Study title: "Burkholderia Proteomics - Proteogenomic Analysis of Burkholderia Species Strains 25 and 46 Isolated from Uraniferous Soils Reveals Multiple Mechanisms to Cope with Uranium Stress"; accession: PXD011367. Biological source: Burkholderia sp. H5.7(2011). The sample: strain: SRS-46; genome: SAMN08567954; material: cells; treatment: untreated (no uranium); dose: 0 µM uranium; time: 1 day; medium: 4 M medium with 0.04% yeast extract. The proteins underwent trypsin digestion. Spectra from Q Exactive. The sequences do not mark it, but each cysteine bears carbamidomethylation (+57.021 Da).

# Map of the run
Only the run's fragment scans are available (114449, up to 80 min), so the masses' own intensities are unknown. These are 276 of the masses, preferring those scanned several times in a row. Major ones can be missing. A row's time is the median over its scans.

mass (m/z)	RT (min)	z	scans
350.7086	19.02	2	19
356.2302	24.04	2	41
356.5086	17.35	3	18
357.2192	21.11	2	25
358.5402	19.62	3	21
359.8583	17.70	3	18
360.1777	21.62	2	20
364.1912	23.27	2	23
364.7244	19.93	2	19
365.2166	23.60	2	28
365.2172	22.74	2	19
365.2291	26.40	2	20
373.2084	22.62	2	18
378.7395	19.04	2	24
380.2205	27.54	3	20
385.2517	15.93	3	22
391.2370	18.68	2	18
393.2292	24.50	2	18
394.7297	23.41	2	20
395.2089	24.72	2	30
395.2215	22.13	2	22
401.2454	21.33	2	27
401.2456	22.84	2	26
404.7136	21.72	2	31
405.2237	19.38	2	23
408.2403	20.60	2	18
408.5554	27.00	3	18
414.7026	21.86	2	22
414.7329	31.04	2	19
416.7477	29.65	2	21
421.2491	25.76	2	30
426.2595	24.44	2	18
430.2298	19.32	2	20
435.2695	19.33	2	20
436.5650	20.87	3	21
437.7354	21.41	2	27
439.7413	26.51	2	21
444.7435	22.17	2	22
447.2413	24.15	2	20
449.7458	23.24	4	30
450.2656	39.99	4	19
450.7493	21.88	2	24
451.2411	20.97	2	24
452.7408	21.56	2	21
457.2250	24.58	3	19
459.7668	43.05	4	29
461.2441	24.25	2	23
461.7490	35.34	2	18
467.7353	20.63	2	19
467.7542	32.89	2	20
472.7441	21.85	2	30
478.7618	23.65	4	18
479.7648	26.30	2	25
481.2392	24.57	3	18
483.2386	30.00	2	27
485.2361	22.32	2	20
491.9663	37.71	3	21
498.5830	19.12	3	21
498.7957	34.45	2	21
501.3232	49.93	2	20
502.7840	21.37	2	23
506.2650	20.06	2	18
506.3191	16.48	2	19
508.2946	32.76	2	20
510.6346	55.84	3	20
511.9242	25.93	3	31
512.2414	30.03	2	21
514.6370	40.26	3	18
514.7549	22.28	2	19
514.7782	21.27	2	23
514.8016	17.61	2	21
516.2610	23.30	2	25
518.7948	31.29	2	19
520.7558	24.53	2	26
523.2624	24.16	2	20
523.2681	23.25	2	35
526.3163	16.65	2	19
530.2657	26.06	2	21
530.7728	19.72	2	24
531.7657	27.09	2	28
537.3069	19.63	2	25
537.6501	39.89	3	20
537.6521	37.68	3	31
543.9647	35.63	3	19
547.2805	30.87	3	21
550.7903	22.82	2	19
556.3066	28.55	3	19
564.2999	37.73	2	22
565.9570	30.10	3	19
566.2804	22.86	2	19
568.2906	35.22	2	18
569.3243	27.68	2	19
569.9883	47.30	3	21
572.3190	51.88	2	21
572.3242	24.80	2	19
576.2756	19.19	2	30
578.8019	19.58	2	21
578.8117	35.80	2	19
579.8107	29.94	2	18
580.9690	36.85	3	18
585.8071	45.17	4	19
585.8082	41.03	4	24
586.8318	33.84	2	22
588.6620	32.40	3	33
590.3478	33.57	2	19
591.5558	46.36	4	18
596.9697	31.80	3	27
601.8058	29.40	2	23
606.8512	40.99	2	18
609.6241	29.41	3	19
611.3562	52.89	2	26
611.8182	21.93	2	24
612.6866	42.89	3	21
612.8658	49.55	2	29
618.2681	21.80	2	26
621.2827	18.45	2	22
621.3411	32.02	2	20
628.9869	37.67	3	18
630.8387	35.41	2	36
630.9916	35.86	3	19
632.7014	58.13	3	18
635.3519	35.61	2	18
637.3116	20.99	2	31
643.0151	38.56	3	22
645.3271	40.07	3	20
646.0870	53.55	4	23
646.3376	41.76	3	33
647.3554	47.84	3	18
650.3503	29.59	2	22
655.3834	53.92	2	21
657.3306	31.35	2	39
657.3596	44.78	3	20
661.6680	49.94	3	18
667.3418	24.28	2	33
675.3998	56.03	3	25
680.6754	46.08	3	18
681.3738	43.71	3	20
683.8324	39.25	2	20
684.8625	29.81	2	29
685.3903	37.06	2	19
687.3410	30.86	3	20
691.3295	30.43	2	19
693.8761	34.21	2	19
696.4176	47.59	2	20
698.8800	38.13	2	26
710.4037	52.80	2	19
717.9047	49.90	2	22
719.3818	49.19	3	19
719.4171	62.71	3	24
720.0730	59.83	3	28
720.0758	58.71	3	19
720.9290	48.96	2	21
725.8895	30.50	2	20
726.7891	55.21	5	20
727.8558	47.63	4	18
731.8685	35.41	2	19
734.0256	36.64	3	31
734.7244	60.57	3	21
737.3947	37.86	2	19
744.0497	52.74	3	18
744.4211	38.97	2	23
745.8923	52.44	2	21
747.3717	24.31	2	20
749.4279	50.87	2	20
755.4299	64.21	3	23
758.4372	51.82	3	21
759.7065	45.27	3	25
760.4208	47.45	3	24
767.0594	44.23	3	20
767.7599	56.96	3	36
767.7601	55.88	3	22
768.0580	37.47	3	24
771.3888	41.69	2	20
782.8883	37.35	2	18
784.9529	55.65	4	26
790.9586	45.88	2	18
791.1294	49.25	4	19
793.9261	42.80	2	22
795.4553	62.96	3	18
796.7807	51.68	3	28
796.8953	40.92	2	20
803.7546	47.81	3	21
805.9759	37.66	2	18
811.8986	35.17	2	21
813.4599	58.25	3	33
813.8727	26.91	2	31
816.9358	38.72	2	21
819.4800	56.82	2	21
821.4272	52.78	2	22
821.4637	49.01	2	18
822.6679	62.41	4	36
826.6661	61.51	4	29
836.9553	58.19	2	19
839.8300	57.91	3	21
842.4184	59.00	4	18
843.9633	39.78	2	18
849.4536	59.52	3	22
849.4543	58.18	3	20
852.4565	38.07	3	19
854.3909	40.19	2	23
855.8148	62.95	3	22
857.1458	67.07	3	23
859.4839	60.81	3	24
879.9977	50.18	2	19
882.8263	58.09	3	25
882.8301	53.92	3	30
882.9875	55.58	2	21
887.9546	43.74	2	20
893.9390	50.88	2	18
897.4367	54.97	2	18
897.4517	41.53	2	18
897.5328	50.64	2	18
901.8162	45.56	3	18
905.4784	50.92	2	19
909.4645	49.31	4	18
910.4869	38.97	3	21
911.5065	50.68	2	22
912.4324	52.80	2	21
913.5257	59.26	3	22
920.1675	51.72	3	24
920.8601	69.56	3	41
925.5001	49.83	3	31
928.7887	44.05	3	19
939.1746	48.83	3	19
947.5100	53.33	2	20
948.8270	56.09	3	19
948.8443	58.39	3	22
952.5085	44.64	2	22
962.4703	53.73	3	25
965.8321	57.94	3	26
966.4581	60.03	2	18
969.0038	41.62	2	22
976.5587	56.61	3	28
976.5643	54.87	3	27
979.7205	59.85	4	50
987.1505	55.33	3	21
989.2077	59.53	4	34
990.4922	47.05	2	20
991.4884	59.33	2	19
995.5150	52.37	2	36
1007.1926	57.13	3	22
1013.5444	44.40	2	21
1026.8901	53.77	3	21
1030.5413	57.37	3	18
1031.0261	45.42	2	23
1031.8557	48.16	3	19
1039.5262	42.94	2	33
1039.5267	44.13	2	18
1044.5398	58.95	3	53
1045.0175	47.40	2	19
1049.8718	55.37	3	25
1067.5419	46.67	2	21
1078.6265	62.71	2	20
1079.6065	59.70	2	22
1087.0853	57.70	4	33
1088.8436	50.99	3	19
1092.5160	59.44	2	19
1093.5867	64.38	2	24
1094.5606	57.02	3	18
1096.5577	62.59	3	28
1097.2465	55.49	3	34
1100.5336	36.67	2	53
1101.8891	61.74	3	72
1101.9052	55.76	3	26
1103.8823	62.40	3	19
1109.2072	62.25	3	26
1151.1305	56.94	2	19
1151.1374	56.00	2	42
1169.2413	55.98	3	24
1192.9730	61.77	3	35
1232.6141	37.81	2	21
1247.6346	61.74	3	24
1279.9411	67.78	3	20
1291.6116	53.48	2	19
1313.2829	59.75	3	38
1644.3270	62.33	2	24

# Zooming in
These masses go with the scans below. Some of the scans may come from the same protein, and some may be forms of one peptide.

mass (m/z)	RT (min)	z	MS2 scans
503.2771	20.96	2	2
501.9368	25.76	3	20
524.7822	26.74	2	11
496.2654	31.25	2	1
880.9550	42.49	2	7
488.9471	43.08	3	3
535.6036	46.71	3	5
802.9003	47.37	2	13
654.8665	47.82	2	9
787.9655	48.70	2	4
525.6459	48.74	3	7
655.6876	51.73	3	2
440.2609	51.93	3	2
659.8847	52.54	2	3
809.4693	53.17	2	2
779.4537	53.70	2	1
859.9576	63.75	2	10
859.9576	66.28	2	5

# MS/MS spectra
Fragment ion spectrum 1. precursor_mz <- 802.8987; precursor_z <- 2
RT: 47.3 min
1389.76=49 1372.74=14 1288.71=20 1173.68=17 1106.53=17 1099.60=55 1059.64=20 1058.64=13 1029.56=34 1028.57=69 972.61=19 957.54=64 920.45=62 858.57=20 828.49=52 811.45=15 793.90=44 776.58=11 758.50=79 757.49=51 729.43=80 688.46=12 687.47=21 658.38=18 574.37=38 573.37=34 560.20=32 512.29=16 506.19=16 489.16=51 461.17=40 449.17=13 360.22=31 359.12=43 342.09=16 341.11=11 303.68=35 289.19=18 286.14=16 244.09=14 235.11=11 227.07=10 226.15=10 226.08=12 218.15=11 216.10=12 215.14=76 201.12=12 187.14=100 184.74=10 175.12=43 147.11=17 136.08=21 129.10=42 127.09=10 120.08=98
Candidate: QDDFAAEVAAQVAAAK (confidence 99%)
Source protein: Elongation factor Ts (tsf, A0A0J5WH63, Burkholderia cepacia)
Annotation: 120.08 imm(F) | 129.10 y1-H2O | 147.11 y1 | 201.12 y2-NH3 | 216.10 a2 | 218.15 y2 | 226.08 b2-H2O | 227.07 b2-NH3 | 244.09 b2 | 289.19 y3 | 341.11 b3-H2O | 342.09 b3-NH3 | 359.12 b3 | 360.22 y4 | 449.17 DDFA internal | 489.16 b4-NH3 | 506.19 b4 | 560.20 b5-NH3 | 658.38 y7 | 729.43 y8 | 793.90 parent-H2O²⁺ | 828.49 y9 | 957.54 y10 | 1028.57 y11 | 1099.60 y12

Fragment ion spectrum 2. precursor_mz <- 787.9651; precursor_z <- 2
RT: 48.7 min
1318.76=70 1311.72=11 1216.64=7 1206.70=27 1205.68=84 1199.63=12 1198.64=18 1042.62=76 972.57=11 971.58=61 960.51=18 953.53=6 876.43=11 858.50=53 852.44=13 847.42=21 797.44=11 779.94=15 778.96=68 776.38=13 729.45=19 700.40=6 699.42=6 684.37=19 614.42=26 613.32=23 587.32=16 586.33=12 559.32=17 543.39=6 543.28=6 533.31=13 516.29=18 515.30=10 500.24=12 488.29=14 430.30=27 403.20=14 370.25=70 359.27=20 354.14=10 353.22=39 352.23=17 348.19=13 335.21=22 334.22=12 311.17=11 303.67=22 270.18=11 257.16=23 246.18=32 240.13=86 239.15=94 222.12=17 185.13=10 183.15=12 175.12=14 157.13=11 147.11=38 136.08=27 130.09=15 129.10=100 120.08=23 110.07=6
Candidate: QKLYAIEDALALVK (confidence 99%)
Source protein: Large ribosomal subunit protein uL1 (rplA, A0AB74D9C5, Burkholderia ubonensis)
Annotation: 129.10 y1-H2O | 130.09 y1-NH3 | 136.08 imm(Y) | 147.11 y1 | 157.13 AI-CO internal | 185.13 AI internal | 239.15 b2-H2O | 240.13 b2-NH3 | 246.18 y2 | 257.16 b2 | 348.19 LYA internal | 352.23 b3-H2O | 353.22 b3-NH3 | 359.27 y3 | 370.25 b3 | 430.30 y4 | 515.30 b4-H2O | 516.29 b4-NH3 | 533.31 b4 | 543.39 y5 | 586.33 b5-H2O | 587.32 b5-NH3 | 614.42 y6 | 699.42 b6-H2O | 700.40 b6-NH3 | 729.45 y7 | 778.96 parent-H2O²⁺ | 858.50 y8 | 971.58 y9 | 1042.62 y10 | 1198.64 b11-H2O | 1199.63 b11-NH3 | 1205.68 y11 | 1318.76 y12

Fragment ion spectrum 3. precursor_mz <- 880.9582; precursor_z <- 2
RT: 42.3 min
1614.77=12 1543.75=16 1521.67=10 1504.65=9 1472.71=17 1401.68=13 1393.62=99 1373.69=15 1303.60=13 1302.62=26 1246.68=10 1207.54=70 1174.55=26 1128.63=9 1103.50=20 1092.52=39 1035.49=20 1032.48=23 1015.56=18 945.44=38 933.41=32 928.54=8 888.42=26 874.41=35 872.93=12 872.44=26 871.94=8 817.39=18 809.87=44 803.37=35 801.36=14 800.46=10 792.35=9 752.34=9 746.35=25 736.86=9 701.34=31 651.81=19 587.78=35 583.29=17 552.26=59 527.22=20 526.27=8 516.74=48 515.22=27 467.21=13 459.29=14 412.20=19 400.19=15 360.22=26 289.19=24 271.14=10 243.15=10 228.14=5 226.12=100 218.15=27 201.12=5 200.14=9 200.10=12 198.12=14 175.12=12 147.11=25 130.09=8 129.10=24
Against scan 1, the neutral mass is about 156.12 Da heavier. Shared peaks include that scan's y1, y2, y3 and y4.
Candidate: RQDDFAAEVAAQVAAAK (confidence 99%)
Source protein: Elongation factor Ts (tsf, A0A0J5WH63, Burkholderia cepacia)
Annotation: 129.10 y1-H2O | 130.09 y1-NH3 | 147.11 y1 | 200.10 AQ internal | 200.14 y2-H2O | 201.12 y2-NH3 | 218.15 y2 | 228.14 QV internal | 271.14 AAQ internal | 289.19 y3 | 360.22 y4 | 400.19 b3 | 459.29 y5 | 467.21 b8²⁺ | 515.22 b4 | 516.74 b9²⁺ | 552.26 b10²⁺ | 587.78 b11²⁺ | 651.81 b12²⁺ | 701.34 b13²⁺ | 736.86 b14²⁺ | 871.94 parent-H2O²⁺ | 872.44 parent-NH3²⁺ | 933.41 b8 | 1032.48 b9 | 1174.55 b11 | 1246.68 y13 | 1302.62 b12 | 1373.69 a13 | 1401.68 b13 | 1472.71 b14 | 1543.75 b15 | 1614.77 b16

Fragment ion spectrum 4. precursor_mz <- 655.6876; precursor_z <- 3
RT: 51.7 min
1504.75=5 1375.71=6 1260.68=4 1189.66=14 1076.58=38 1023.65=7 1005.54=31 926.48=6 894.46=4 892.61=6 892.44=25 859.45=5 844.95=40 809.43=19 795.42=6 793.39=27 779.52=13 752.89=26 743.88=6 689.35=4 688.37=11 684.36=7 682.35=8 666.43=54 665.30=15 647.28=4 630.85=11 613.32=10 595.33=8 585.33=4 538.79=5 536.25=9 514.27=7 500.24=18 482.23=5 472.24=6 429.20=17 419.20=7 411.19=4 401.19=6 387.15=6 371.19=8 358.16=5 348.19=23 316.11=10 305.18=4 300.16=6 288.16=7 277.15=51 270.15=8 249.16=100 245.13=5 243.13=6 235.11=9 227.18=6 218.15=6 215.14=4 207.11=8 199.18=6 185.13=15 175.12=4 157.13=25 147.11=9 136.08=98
Candidate: LYAIEDALALVKECASAK (confidence 99%)
Source protein: Large ribosomal subunit protein uL1 (rplA, A0AB74D9C5, Burkholderia ubonensis)
Annotation: 136.08 imm(Y) | 147.11 y1 | 157.13 AI-CO internal | 185.13 AI internal | 207.11 YA-CO internal | 215.14 IE-CO internal | 218.15 y2 | 235.11 YA internal | 243.13 IE internal | 249.16 a2 | 277.15 b2 | 288.16 y3-NH3 | 300.16 DAL internal | 305.18 y3 | 316.11 EDA internal | 348.19 b3 | 358.16 IED internal | 371.19 DALA internal | 429.20 AIED internal | 536.25 y5 | 538.79 y10²⁺ | 595.33 y11²⁺ | 630.85 y12²⁺ | 647.28 y6-H2O | 665.30 y6 | 688.37 y13²⁺ | 743.88 y14-H2O²⁺ | 752.89 y14²⁺ | 793.39 y7 | 795.42 b14²⁺ | 809.43 y15²⁺ | 844.95 y16²⁺ | 926.48 y17²⁺ | 1005.54 y9 | 1076.58 y10 | 1189.66 y11

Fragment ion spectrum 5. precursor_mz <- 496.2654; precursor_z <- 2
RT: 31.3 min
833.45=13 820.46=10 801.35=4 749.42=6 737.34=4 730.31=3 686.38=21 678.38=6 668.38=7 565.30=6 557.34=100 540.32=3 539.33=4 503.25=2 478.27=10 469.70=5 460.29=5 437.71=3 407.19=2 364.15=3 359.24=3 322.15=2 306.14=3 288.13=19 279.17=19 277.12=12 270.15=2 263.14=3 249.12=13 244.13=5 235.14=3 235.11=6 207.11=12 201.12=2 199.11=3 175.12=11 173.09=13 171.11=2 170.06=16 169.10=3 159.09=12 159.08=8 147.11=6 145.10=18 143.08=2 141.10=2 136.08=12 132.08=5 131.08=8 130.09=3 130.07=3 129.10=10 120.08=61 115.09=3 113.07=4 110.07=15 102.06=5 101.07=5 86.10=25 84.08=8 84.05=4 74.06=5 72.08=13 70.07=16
Candidate: ASFEPTALR (confidence 99%)
Source protein: a variant or close relative of Large ribosomal subunit protein uL1 (rplA, A0AB74D9C5, Burkholderia ubonensis)
Annotation: 70.07 imm(P) | 74.06 imm(T) | 84.05 imm(E-H2O) | 86.10 imm(L/I) | 102.06 imm(E) | 120.08 imm(F) | 131.08 a2 | 159.08 b2 | 171.11 PT-CO internal | 175.12 y1 | 199.11 PT internal | 207.11 SF-CO internal | 235.11 SF internal | 249.12 FE-CO internal | 270.15 PTA internal | 277.12 FE internal | 279.17 y5²⁺ | 288.13 b3-H2O | 306.14 b3 | 359.24 y3 | 364.15 SFE internal | 460.29 y4 | 539.33 y5-H2O | 540.32 y5-NH3 | 557.34 y5 | 668.38 y6-H2O | 686.38 y6 | 833.45 y7
Probable co-eluting peptide: TAAALSPFSK/2 at m/z 496.77, with 147.11 y1 | 173.09 b2 | 244.13 b3 | 478.27 y4 | 565.30 y5 | 678.38 y6 | 749.42 y7 | 820.46 y8

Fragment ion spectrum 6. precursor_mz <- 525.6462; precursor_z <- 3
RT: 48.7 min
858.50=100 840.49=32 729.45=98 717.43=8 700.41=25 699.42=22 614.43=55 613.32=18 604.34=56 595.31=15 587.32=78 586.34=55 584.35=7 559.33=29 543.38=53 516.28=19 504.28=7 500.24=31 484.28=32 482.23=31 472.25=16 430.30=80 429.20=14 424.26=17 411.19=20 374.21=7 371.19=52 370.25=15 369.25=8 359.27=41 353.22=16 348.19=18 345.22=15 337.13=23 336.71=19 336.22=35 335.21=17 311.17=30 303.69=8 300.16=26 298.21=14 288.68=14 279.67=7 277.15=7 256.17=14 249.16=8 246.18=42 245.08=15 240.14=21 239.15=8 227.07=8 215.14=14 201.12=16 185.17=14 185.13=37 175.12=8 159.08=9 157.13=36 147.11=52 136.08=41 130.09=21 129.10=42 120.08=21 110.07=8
Same neutral mass as scan 2, at another charge and at about the same time. Recurring here: that scan's y1, y2, y3, y4, y5, y6, y7 and y8.
Candidate: QKLYAIEDALALVK (confidence 99%)
Source protein: Large ribosomal subunit protein uL1 (rplA, A0AB74D9C5, Burkholderia ubonensis)
Annotation: 120.08 b2-H2O²⁺ | 129.10 y1-H2O | 130.09 y1-NH3 | 136.08 imm(Y) | 147.11 y1 | 157.13 AI-CO internal | 185.13 AI internal | 227.07 ED-H2O internal | 239.15 b2-H2O | 240.14 b2-NH3 | 245.08 ED internal | 246.18 y2 | 249.16 LY-CO internal | 256.17 ALA internal | 277.15 LY internal | 298.21 LAL internal | 300.16 DAL internal | 348.19 LYA internal | 353.22 b3-NH3 | 359.27 y3 | 369.25 ALAL internal | 370.25 b3 | 371.19 DALA internal | 430.30 y4 | 472.25 b8-H2O²⁺ | 516.28 b4-NH3 | 543.38 y5 | 586.34 b5-H2O | 587.32 b5-NH3 | 604.34 b5 | 614.43 y6 | 699.42 b6-H2O | 700.41 b6-NH3 | 717.43 b6 | 729.45 y7 | 840.49 y8-H2O | 858.50 y8

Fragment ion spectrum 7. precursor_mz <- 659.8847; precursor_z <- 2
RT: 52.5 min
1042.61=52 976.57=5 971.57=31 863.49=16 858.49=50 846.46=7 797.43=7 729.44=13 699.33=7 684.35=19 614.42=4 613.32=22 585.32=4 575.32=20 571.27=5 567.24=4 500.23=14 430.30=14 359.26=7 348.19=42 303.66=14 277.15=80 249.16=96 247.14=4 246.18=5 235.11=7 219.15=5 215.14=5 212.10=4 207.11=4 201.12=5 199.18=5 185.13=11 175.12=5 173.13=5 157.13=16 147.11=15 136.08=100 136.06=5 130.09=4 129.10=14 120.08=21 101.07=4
Relative to scan 2, this peptide measures about 256.16 Da lighter. Recurring here: that scan's y2, y3, y4, y6, y7, y8, y9 and y10. Moved by the same mass: that scan's b4 to 277.15 (b2 here).
Candidate: LYAIEDALALVK (confidence 99%)
Source protein: Large ribosomal subunit protein uL1 (rplA, A0AB74D9C5, Burkholderia ubonensis)
Annotation: 129.10 y1-H2O | 130.09 y1-NH3 | 136.08 imm(Y) | 147.11 y1 | 157.13 AI-CO internal | 185.13 AI internal | 207.11 YA-CO internal | 235.11 YA internal | 246.18 y2 | 249.16 a2 | 277.15 b2 | 348.19 b3 | 359.26 y3 | 430.30 y4 | 614.42 y6 | 729.44 y7 | 858.49 y8 | 971.57 y9 | 1042.61 y10

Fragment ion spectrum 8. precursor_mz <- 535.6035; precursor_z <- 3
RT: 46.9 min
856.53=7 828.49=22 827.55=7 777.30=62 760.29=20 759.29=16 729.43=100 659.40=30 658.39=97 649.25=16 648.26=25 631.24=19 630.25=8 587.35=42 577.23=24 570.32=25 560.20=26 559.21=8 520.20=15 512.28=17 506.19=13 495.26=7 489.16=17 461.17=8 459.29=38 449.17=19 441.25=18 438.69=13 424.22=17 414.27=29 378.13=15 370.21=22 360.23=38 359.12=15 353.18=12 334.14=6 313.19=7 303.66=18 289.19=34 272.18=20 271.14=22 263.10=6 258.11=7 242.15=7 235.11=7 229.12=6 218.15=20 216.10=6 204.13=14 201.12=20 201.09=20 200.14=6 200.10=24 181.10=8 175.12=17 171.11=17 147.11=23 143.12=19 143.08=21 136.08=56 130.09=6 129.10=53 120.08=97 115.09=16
Same neutral mass as scan 1, at another charge and at about the same time. Shared peaks include that scan's b4, y1, y2, y3, y4, y7, y8 and y9.
Candidate: QDDFAAEVAAQVAAAK (confidence 99%)
Source protein: Elongation factor Ts (tsf, A0A0J5WH63, Burkholderia cepacia)
Annotation: 115.09 AA-CO internal | 120.08 imm(F) | 129.10 y1-H2O | 130.09 y1-NH3 | 143.08 AA internal | 143.12 VA-CO internal | 147.11 y1 | 171.11 VA internal | 200.10 AQ internal | 200.14 y2-H2O | 201.09 AE internal | 201.12 y2-NH3 | 216.10 a2 | 218.15 y2 | 229.12 EV internal | 235.11 DF-CO internal | 242.15 VAA internal | 263.10 DF internal | 271.14 AAQ internal | 289.19 y3 | 313.19 VAAA internal | 334.14 DFA internal | 359.12 b3 | 360.23 y4 | 370.21 VAAQ internal | 378.13 DDF internal | 449.17 DDFA internal | 459.29 y5 | 489.16 b4-NH3 | 506.19 b4 | 559.21 b5-H2O | 560.20 b5-NH3 | 570.32 y6-NH3 | 577.23 b5 | 587.35 y6 | 630.25 b6-H2O | 631.24 b6-NH3 | 648.26 b6 | 658.39 y7 | 729.43 y8 | 759.29 b7-H2O | 777.30 b7 | 828.49 y9

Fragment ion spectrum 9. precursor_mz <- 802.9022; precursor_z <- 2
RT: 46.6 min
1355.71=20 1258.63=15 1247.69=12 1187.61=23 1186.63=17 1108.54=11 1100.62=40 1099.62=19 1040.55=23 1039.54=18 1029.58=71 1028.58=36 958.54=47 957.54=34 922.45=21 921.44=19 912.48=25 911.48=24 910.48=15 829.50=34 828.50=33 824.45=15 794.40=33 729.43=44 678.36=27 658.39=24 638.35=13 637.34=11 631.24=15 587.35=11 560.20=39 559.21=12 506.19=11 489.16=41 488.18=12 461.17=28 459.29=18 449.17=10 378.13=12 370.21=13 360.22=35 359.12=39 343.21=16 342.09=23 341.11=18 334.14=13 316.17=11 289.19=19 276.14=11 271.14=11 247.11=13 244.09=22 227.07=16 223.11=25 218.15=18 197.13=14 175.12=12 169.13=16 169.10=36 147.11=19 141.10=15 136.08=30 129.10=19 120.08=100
The same neutral mass as scan 8, at another charge and at about the same time. The peaks in common include that scan's y2, y3, y4, y5, y6, y7, y8 and y9.
Candidate: QDDFAAEVAAQVAAAK (confidence 99%)
Source protein: Elongation factor Ts (tsf, A0A0J5WH63, Burkholderia cepacia)
Annotation: 120.08 imm(F) | 129.10 y1-H2O | 147.11 y1 | 218.15 y2 | 227.07 b2-NH3 | 244.09 b2 | 271.14 AAQ internal | 289.19 y3 | 334.14 DFA internal | 341.11 b3-H2O | 342.09 b3-NH3 | 359.12 b3 | 360.22 y4 | 370.21 VAAQ internal | 378.13 DDF internal | 449.17 DDFA internal | 459.29 y5 | 488.18 b4-H2O | 489.16 b4-NH3 | 506.19 b4 | 559.21 b5-H2O | 560.20 b5-NH3 | 587.35 y6 | 631.24 b6-NH3 | 658.39 y7 | 729.43 y8 | 828.50 y9 | 829.50 y9+i | 957.54 y10 | 1028.58 y11 | 1099.62 y12

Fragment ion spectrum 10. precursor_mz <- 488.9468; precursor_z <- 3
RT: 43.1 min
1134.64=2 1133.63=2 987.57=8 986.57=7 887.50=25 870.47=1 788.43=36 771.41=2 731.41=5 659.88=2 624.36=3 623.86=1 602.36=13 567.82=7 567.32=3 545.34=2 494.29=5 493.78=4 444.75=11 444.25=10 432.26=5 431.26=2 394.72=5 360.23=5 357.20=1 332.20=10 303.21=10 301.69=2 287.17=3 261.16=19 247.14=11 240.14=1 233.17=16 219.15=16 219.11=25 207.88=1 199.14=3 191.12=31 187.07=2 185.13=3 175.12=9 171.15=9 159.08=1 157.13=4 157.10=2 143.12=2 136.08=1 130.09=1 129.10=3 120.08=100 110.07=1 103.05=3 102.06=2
Candidate: FALFVVGEGIEKR (confidence 99%)
Source protein: Elongation factor Ts (tsf, A0A0J5WH63, Burkholderia cepacia)
Annotation: 102.06 imm(E) | 120.08 imm(F) | 129.10 VG-CO internal | 157.10 VG internal | 157.13 AL-CO internal | 159.08 GE-CO internal | 171.15 VV-CO internal | 175.12 y1 | 185.13 AL internal | 187.07 GE internal | 191.12 a2 | 199.14 VV internal | 219.11 b2 | 219.15 FV-CO internal | 233.17 LF-CO internal | 247.14 FV internal | 261.16 LF internal | 301.69 y5²⁺ | 303.21 y2 | 332.20 b3 | 357.20 y6-H2O²⁺ | 360.23 LFV internal | 394.72 y7²⁺ | 432.26 y3 | 444.25 y8²⁺ | 444.75 y8²⁺+i | 493.78 y9²⁺ | 494.29 y9²⁺+i | 545.34 y4 | 567.32 y10²⁺ | 602.36 y5 | 623.86 y11²⁺ | 731.41 y6 | 788.43 y7 | 870.47 y8-NH3 | 887.50 y8 | 986.57 y9 | 987.57 y9+i | 1133.63 y10 | 1134.64 y10+i

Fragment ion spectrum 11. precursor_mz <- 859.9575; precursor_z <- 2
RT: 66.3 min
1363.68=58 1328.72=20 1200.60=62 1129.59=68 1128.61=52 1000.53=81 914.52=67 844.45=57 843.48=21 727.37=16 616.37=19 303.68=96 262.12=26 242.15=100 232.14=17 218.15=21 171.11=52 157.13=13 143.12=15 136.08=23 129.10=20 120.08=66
Candidate: FNESIDVAVQLGIDAK (confidence 90%)
Source protein: Large ribosomal subunit protein uL1 (rplA, A0AB74D9C5, Burkholderia ubonensis)
Annotation: 120.08 imm(F) | 129.10 y1-H2O | 218.15 y2 | 262.12 b2 | 616.37 y6 | 843.48 y8 | 914.52 y9 | 1128.61 y11 | 1328.72 y13
Probable co-eluting peptide: AVALYAEGVADAILEGR/2 at m/z 859.46, with 171.11 b2 | 232.14 y2 | 242.15 b3 | 844.45 y8 | 1000.53 y10 | 1363.68 y13

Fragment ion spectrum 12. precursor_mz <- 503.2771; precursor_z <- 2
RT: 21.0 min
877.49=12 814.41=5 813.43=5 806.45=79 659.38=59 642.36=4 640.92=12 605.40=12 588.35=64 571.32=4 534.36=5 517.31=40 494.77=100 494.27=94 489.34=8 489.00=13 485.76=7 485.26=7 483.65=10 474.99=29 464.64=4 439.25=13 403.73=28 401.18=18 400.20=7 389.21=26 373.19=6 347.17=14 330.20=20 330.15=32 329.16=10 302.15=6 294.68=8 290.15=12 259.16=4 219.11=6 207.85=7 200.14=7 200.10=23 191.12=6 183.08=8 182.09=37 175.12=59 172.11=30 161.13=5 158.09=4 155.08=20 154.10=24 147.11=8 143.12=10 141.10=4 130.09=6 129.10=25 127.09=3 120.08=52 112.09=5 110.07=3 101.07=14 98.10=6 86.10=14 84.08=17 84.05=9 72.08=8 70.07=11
Candidate: QAFAAKVDR (confidence 99%)
Source protein: Large ribosomal subunit protein uL1 (rplA, A0AB74D9C5, Burkholderia ubonensis)
Annotation: 72.08 imm(V) | 84.05 imm(Q-NH3) | 84.08 imm(K-NH3) | 101.07 a1 | 112.09 imm(R-NH3) | 120.08 imm(F) | 158.09 y1-NH3 | 172.11 a2 | 175.12 y1 | 182.09 b2-H2O | 183.08 b2-NH3 | 191.12 AF-CO internal | 200.10 b2 | 200.14 AK internal | 219.11 AF internal | 259.16 y4²⁺ | 290.15 y2 | 294.68 y5²⁺ | 329.16 b3-H2O | 330.15 b3-NH3 | 330.20 y6²⁺ | 347.17 b3 | 389.21 y3 | 400.20 b4-H2O | 401.18 b4-NH3 | 403.73 y7²⁺ | 439.25 y8²⁺ | 494.27 parent-H2O²⁺ | 494.77 parent-NH3²⁺ | 517.31 y4 | 571.32 y5-NH3 | 588.35 y5 | 642.36 y6-NH3 | 659.38 y6 | 806.45 y7 | 813.43 b8-H2O | 814.41 b8-NH3 | 877.49 y8

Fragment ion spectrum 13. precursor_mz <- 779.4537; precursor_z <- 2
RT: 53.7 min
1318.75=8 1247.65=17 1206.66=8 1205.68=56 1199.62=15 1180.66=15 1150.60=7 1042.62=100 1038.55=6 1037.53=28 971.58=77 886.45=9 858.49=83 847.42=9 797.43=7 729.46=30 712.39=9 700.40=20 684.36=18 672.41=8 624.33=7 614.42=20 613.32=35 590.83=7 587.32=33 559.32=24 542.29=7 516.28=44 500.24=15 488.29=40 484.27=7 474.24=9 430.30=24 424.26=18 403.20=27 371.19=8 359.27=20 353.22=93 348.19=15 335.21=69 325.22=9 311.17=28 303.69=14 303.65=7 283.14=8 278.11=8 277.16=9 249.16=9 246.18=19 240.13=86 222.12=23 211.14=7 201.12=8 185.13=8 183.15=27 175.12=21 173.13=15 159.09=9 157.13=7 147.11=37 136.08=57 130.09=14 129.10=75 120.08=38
Against scan 2, this peptide measures about 17.02 Da lighter. The peaks in common include that scan's y4, y6, y7, y8, y9, y10, y11 and y12. Moved by the same mass: scan 2's b2 to 240.13, b3 to 353.22, b4 to 516.28.
Candidate: (pyro)-QKLYAIEDALALVK (confidence 99%)
Source protein: Large ribosomal subunit protein uL1 (rplA, A0AB74D9C5, Burkholderia ubonensis)
Annotation: 129.10 y1-H2O | 130.09 y1-NH3 | 136.08 imm(Y) | 147.11 y1 | 157.13 AI-CO internal | 185.13 AI internal | 222.12 b2-H2O | 240.13 b2 | 246.18 y2 | 249.16 LY-CO internal | 277.16 LY internal | 325.22 a3 | 335.21 b3-H2O | 348.19 LYA internal | 353.22 b3 | 359.27 y3 | 430.30 y4 | 488.29 a4 | 516.28 b4 | 559.32 a5 | 587.32 b5 | 614.42 y6 | 672.41 a6 | 700.40 b6 | 729.46 y7 | 858.49 y8 | 971.58 y9 | 1042.62 y10 | 1205.68 y11 | 1318.75 y12

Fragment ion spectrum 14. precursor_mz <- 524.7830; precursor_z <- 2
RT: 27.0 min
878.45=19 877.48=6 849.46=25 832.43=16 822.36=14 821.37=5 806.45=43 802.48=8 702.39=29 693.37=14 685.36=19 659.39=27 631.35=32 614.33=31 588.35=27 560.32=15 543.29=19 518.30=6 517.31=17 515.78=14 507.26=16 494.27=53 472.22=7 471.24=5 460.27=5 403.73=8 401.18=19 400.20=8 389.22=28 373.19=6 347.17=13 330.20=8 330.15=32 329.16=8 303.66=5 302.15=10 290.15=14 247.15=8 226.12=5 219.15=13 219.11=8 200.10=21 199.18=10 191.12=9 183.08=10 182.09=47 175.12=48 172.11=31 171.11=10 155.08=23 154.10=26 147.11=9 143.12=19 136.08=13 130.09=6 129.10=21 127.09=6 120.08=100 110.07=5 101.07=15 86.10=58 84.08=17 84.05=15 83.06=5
Relative to scan 12, this peptide measures about 43.01 Da heavier. Recurring here: scan 12's b2, b3, y1, y2 and y3. Shifted by that mass: scan 12's y4 to 560.32, y5 to 631.35, y6 to 702.39, y7 to 849.46.
Candidate: QAFAAK(carb)VDR (confidence 90%)
Source protein: Large ribosomal subunit protein uL1 (rplA, A0AB74D9C5, Burkholderia ubonensis)
Annotation: 84.05 imm(Q-NH3) | 101.07 a1 | 120.08 imm(F) | 172.11 a2 | 175.12 y1 | 182.09 b2-H2O | 183.08 b2-NH3 | 191.12 AF-CO internal | 200.10 b2 | 219.11 AF internal | 290.15 y2 | 329.16 b3-H2O | 330.15 b3-NH3 | 347.17 b3 | 389.22 y3 | 400.20 b4-H2O | 401.18 b4-NH3 | 471.24 b5-H2O | 472.22 b5-NH3 | 515.78 parent-H2O²⁺ | 543.29 y4-NH3 | 560.32 y4 | 614.33 y5-NH3 | 631.35 y5 | 685.36 y6-NH3 | 702.39 y6 | 832.43 y7-NH3 | 849.46 y7

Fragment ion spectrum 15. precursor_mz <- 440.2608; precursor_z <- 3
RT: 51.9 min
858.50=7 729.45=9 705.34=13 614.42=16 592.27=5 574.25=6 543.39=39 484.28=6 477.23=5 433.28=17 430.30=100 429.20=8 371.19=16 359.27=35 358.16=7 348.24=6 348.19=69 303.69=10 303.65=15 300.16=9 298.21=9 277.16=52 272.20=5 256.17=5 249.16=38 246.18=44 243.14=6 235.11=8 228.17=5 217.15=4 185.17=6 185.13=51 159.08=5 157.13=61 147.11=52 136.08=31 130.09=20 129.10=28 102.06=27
Same neutral mass as scan 7, in a different charge state. Shared peaks include scan 7's b3, y1, y2, y3, y4, y6, y7 and y8.
Candidate: LYAIEDALALVK (confidence 99%)
Source protein: Large ribosomal subunit protein uL1 (rplA, A0AB74D9C5, Burkholderia ubonensis)
Annotation: 102.06 imm(E) | 129.10 y1-H2O | 130.09 y1-NH3 | 136.08 imm(Y) | 147.11 y1 | 157.13 AI-CO internal | 185.13 AI internal | 228.17 y2-H2O | 235.11 YA internal | 243.14 IE internal | 246.18 y2 | 249.16 a2 | 256.17 ALA internal | 272.20 y5²⁺ | 277.16 b2 | 298.21 LAL internal | 300.16 DAL internal | 348.19 b3 | 358.16 IED internal | 359.27 y3 | 371.19 DALA internal | 429.20 AIED internal | 430.30 y4 | 543.39 y5 | 614.42 y6 | 729.45 y7 | 858.50 y8

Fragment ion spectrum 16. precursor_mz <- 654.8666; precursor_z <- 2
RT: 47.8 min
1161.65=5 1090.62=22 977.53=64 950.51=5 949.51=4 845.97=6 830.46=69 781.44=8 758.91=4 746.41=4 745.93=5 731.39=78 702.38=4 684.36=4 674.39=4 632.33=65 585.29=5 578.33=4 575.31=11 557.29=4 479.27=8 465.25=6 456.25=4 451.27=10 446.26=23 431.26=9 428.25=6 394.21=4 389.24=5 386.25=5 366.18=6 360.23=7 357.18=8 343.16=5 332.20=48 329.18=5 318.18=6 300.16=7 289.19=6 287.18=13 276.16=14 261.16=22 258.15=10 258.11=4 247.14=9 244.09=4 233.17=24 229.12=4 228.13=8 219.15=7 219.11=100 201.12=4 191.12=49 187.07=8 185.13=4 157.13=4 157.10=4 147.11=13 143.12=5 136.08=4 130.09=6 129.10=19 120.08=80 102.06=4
Compared with scan 10, this peptide measures about 156.10 Da lighter. Shared peaks include scan 10's b2 and b3. Shifted by that mass: that scan's y2 to 147.11 (y1 here), y3 to 276.16 (y2 here), y4 to 389.24 (y3 here), y5 to 446.26 (y4 here), y6 to 575.31 (y5 here).
Candidate: FALFVVGEGIEK (confidence 99%)
Source protein: Elongation factor Ts (tsf, A0A0J5WH63, Burkholderia cepacia)
Annotation: 102.06 imm(E) | 120.08 imm(F) | 129.10 y1-H2O | 130.09 y1-NH3 | 147.11 y1 | 157.10 VG internal | 157.13 AL-CO internal | 185.13 AL internal | 187.07 GE internal | 191.12 a2 | 219.11 b2 | 219.15 FV-CO internal | 233.17 LF-CO internal | 244.09 GEG internal | 247.14 FV internal | 258.15 y2-H2O | 261.16 LF internal | 276.16 y2 | 300.16 EGI internal | 332.20 b3 | 343.16 VGEG internal | 357.18 GEGI internal | 360.23 LFV internal | 389.24 y3 | 428.25 y4-H2O | 431.26 ALFV internal | 446.26 y4 | 451.27 a4 | 479.27 b4 | 557.29 y5-H2O | 575.31 y5 | 578.33 b5 | 632.33 y6 | 731.39 y7 | 830.46 y8 | 977.53 y9 | 1090.62 y10 | 1161.65 y11

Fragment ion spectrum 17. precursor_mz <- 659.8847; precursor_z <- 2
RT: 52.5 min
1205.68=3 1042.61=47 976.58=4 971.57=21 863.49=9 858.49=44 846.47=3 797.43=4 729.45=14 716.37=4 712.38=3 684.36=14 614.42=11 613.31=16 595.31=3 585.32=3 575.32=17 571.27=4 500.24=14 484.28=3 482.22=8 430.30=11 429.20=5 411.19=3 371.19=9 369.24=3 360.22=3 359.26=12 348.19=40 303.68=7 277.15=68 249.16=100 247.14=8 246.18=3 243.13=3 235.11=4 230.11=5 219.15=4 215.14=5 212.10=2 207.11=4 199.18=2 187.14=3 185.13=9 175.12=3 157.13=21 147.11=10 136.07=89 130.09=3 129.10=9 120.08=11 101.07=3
Same precursor as scan 7 and at about the same time. Recurring here: that scan's y2, y3, y4, y6, y7, y8, y9 and y10.
Candidate: LYAIEDALALVK (confidence 99%)
Source protein: Large ribosomal subunit protein uL1 (rplA, A0AB74D9C5, Burkholderia ubonensis)
Annotation: 129.10 y1-H2O | 130.09 y1-NH3 | 136.07 imm(Y) | 147.11 y1 | 157.13 AI-CO internal | 185.13 AI internal | 207.11 YA-CO internal | 215.14 IE-CO internal | 235.11 YA internal | 243.13 IE internal | 246.18 y2 | 249.16 a2 | 277.15 b2 | 348.19 b3 | 359.26 y3 | 371.19 DALA internal | 429.20 AIED internal | 430.30 y4 | 614.42 y6 | 729.45 y7 | 858.49 y8 | 971.57 y9 | 1042.61 y10 | 1205.68 y11

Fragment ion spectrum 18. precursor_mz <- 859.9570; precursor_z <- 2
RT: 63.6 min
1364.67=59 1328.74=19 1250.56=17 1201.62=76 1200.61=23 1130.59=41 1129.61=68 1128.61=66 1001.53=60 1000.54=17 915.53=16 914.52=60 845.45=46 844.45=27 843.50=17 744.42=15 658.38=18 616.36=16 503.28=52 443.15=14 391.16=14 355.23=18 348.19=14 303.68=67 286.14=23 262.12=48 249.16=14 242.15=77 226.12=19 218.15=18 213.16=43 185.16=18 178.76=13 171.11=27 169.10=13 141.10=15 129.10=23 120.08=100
The same precursor as scan 11, but 3 min earlier. Shared peaks include that scan's b2, y2, y6, y8, y9, y11 and y13.
Candidate: FNESIDVAVQLGIDAK (confidence 99%)
Source protein: Large ribosomal subunit protein uL1 (rplA, A0AB74D9C5, Burkholderia ubonensis)
Annotation: 120.08 imm(F) | 129.10 y1-H2O | 218.15 y2 | 262.12 b2 | 286.14 DVA internal | 391.16 b3 | 503.28 y5 | 616.36 y6 | 744.42 y7 | 843.50 y8 | 914.52 y9 | 1128.61 y11 | 1129.61 y11+i | 1328.74 y13
Probable co-eluting peptide: AVALYAEGVADAILEGR/2 at m/z 859.46, with 171.11 b2 | 242.15 b3 | 355.23 b4 | 658.38 y6 | 844.45 y8 | 1200.61 y12

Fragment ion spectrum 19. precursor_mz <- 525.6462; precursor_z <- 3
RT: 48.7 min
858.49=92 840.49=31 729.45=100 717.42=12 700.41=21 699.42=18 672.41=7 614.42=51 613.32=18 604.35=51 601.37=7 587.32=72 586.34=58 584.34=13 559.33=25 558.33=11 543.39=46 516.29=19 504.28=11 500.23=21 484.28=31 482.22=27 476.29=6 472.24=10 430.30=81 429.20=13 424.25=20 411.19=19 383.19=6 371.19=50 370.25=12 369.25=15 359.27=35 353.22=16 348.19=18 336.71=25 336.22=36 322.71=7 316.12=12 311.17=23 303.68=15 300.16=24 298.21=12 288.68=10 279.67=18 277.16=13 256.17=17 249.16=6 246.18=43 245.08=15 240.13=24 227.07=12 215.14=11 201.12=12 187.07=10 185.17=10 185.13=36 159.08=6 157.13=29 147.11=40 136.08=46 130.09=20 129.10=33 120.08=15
Same precursor as scan 6 and at about the same time. Shared peaks include scan 6's y1, y2, y3, y4, y5, y6, y7 and y8.
Candidate: QKLYAIEDALALVK (confidence 99%)
Source protein: Large ribosomal subunit protein uL1 (rplA, A0AB74D9C5, Burkholderia ubonensis)
Annotation: 120.08 b2-H2O²⁺ | 129.10 y1-H2O | 130.09 y1-NH3 | 136.08 imm(Y) | 147.11 y1 | 157.13 AI-CO internal | 159.08 DA-CO internal | 185.13 AI internal | 187.07 DA internal | 227.07 ED-H2O internal | 240.13 b2-NH3 | 245.08 ED internal | 246.18 y2 | 249.16 LY-CO internal | 256.17 ALA internal | 277.16 LY internal | 298.21 LAL internal | 300.16 DAL internal | 316.12 EDA internal | 348.19 LYA internal | 353.22 b3-NH3 | 359.27 y3 | 369.25 ALAL internal | 370.25 b3 | 371.19 DALA internal | 430.30 y4 | 476.29 KLYA internal | 516.29 b4-NH3 | 543.39 y5 | 586.34 b5-H2O | 587.32 b5-NH3 | 604.35 b5 | 614.42 y6 | 699.42 b6-H2O | 700.41 b6-NH3 | 717.42 b6 | 729.45 y7 | 840.49 y8-H2O | 858.49 y8

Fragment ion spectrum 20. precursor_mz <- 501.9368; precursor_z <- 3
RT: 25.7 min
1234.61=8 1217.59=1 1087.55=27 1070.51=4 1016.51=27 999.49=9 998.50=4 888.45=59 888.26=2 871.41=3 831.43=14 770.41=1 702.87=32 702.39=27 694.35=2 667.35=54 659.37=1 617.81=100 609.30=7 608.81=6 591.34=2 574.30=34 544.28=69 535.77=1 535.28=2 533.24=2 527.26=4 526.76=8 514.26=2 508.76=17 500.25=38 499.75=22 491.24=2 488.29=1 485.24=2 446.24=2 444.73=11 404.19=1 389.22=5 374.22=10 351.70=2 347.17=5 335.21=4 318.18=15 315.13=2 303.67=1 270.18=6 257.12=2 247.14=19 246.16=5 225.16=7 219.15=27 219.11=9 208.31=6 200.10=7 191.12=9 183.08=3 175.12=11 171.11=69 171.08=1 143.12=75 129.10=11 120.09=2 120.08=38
Candidate: VAVFAQGEKAEQAR (confidence 99%)
Source protein: Large ribosomal subunit protein uL1 (rplA, A0AB74D9C5, Burkholderia ubonensis)
Annotation: 120.08 imm(F) | 143.12 a2 | 171.11 b2 | 175.12 y1 | 191.12 FA-CO internal | 200.10 AQ internal | 219.11 FA internal | 219.15 VF-CO internal | 246.16 y2 | 247.14 VF internal | 257.12 AQG internal | 270.18 b3 | 315.13 QGE internal | 318.18 AVF internal | 347.17 FAQ internal | 351.70 y6²⁺ | 374.22 y3 | 389.22 AVFA internal | 404.19 FAQG internal | 444.73 y8²⁺ | 446.24 VFAQ internal | 485.24 y4-H2O | 488.29 b5 | 499.75 y9-H2O²⁺ | 500.25 y9-NH3²⁺ | 508.76 y9²⁺ | 535.28 y10-H2O²⁺ | 535.77 y10-NH3²⁺ | 544.28 y10²⁺ | 574.30 y5 | 608.81 y11-H2O²⁺ | 609.30 y11-NH3²⁺ | 617.81 y11²⁺ | 667.35 y12²⁺ | 694.35 y13-NH3²⁺ | 702.39 y6 | 702.87 y13²⁺ | 831.43 y7 | 888.45 y8 | 998.50 y9-H2O | 999.49 y9-NH3 | 1016.51 y9 | 1087.55 y10 | 1217.59 y11-NH3 | 1234.61 y11

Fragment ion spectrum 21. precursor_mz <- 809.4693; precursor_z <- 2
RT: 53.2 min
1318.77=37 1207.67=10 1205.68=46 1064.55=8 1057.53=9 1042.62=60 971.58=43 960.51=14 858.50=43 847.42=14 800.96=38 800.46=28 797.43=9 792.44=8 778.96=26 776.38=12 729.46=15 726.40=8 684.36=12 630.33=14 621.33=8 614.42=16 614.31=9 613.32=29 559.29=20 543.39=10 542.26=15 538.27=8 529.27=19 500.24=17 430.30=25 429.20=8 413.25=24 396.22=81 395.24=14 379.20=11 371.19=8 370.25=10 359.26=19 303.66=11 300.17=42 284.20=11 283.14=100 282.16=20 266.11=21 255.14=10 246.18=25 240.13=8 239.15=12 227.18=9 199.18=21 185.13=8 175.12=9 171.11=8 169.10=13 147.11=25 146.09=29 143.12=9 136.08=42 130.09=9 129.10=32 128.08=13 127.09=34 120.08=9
Relative to scan 6, this peptide measures about 43.01 Da heavier. Recurring here: scan 6's y1, y2, y3, y4, y5, y6, y7 and y8. Shifted by that mass: scan 6's b3 to 413.25.
Candidate: QK(carb)LYAIEDALALVK (confidence 90%)
Source protein: Large ribosomal subunit protein uL1 (rplA, A0AB74D9C5, Burkholderia ubonensis)
Annotation: 129.10 y1-H2O | 130.09 y1-NH3 | 136.08 imm(Y) | 147.11 y1 | 185.13 AI internal | 246.18 y2 | 282.16 b2-H2O | 283.14 b2-NH3 | 284.20 ALV internal | 300.17 b2 | 359.26 y3 | 371.19 DALA internal | 395.24 b3-H2O | 396.22 b3-NH3 | 413.25 b3 | 429.20 AIED internal | 430.30 y4 | 529.27 b9-H2O²⁺ | 538.27 b9²⁺ | 543.39 y5 | 559.29 b4-NH3 | 614.42 y6 | 621.33 b11-H2O²⁺ | 630.33 b11²⁺ | 729.46 y7 | 800.46 parent-H2O²⁺ | 800.96 parent-NH3²⁺ | 858.50 y8 | 971.58 y9 | 1042.62 y10 | 1057.53 b9-H2O | 1205.68 y11 | 1318.77 y12

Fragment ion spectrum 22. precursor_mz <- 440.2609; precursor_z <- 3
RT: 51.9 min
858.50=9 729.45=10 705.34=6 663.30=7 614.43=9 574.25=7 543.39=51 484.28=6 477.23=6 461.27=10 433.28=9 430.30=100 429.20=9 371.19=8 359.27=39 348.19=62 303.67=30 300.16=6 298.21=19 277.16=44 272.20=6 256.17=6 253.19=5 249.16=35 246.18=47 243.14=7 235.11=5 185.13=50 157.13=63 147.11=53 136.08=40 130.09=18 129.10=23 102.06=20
The same precursor as scan 15 and at about the same time. The peaks in common include that scan's y2, y3, y4, y5, y5²⁺, y6, y7 and y8.
Candidate: LYAIEDALALVK (confidence 99%)
Source protein: Large ribosomal subunit protein uL1 (rplA, A0AB74D9C5, Burkholderia ubonensis)
Annotation: 102.06 imm(E) | 129.10 y1-H2O | 130.09 y1-NH3 | 136.08 imm(Y) | 147.11 y1 | 157.13 AI-CO internal | 185.13 AI internal | 235.11 YA internal | 243.14 IE internal | 246.18 y2 | 249.16 a2 | 256.17 ALA internal | 272.20 y5²⁺ | 277.16 b2 | 298.21 LAL internal | 348.19 b3 | 359.27 y3 | 371.19 DALA internal | 429.20 AIED internal | 430.30 y4 | 433.28 a4 | 461.27 b4 | 477.23 YAIE internal | 543.39 y5 | 614.43 y6 | 705.34 b6 | 729.45 y7 | 858.50 y8

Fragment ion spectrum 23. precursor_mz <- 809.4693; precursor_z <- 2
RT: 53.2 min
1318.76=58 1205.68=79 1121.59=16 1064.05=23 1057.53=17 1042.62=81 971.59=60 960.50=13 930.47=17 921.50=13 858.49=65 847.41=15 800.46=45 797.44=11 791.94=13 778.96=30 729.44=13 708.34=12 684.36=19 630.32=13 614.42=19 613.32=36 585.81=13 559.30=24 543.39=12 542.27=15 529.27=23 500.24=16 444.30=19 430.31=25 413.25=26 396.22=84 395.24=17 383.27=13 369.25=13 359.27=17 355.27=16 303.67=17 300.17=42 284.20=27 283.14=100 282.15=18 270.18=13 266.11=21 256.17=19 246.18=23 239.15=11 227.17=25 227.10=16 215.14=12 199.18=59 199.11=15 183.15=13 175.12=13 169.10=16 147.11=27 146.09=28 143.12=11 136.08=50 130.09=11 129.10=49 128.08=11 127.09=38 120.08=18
The same precursor as scan 21 and at about the same time. The peaks in common include scan 21's y4, y5, y6, y8, y9, y10, y11 and y12.
Candidate: QK(carb)LYAIEDALALVK (confidence 90%)
Source protein: Large ribosomal subunit protein uL1 (rplA, A0AB74D9C5, Burkholderia ubonensis)
Annotation: 129.10 y1-H2O | 130.09 y1-NH3 | 136.08 imm(Y) | 147.11 y1 | 246.18 y2 | 256.17 ALA internal | 282.15 b2-H2O | 283.14 b2-NH3 | 284.20 ALV internal | 300.17 b2 | 359.27 y3 | 369.25 ALAL internal | 395.24 b3-H2O | 396.22 b3-NH3 | 413.25 b3 | 430.31 y4 | 529.27 b9-H2O²⁺ | 543.39 y5 | 585.81 b10-H2O²⁺ | 614.42 y6 | 630.32 b5-NH3 | 800.46 parent-H2O²⁺ | 858.49 y8 | 971.59 y9 | 1042.62 y10 | 1057.53 b9-H2O | 1205.68 y11 | 1318.76 y12

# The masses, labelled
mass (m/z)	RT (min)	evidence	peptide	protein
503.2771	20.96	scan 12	QAFAAKVDR	rplA
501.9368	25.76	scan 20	VAVFAQGEKAEQAR	rplA
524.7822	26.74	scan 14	QAFAAK(carb)VDR	rplA
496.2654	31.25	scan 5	ASFEPTALR	a variant or close relative of rplA
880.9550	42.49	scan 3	RQDDFAAEVAAQVAAAK	tsf
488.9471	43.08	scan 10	FALFVVGEGIEKR	tsf
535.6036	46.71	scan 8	QDDFAAEVAAQVAAAK	tsf
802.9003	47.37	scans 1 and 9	QDDFAAEVAAQVAAAK	tsf
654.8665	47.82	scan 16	FALFVVGEGIEK	tsf
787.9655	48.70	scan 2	QKLYAIEDALALVK	rplA
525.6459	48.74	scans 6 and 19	QKLYAIEDALALVK	rplA
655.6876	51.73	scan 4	LYAIEDALALVKECASAK	rplA
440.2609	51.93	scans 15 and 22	LYAIEDALALVK	rplA
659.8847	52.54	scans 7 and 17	LYAIEDALALVK	rplA
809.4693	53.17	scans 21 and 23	QK(carb)LYAIEDALALVK	rplA
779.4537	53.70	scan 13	(pyro)-QKLYAIEDALALVK	rplA
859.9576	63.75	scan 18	FNESIDVAVQLGIDAK	rplA
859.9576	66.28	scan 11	FNESIDVAVQLGIDAK	rplA

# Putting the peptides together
- Scans 1, 3, 8, 9, 10 and 16: 4 peptides of Elongation factor Ts (tsf, A0A0J5WH63, Burkholderia cepacia). These scans cover residues 263-291 of its 293 residues.
- Scans 2, 4, 5, 6, 7, 11, 12, 13, 14, 15, 17, 18, 19, 20, 21, 22 and 23: 7 peptides of Large ribosomal subunit protein uL1 (rplA, A0AB74D9C5, Burkholderia ubonensis) or of its close relatives.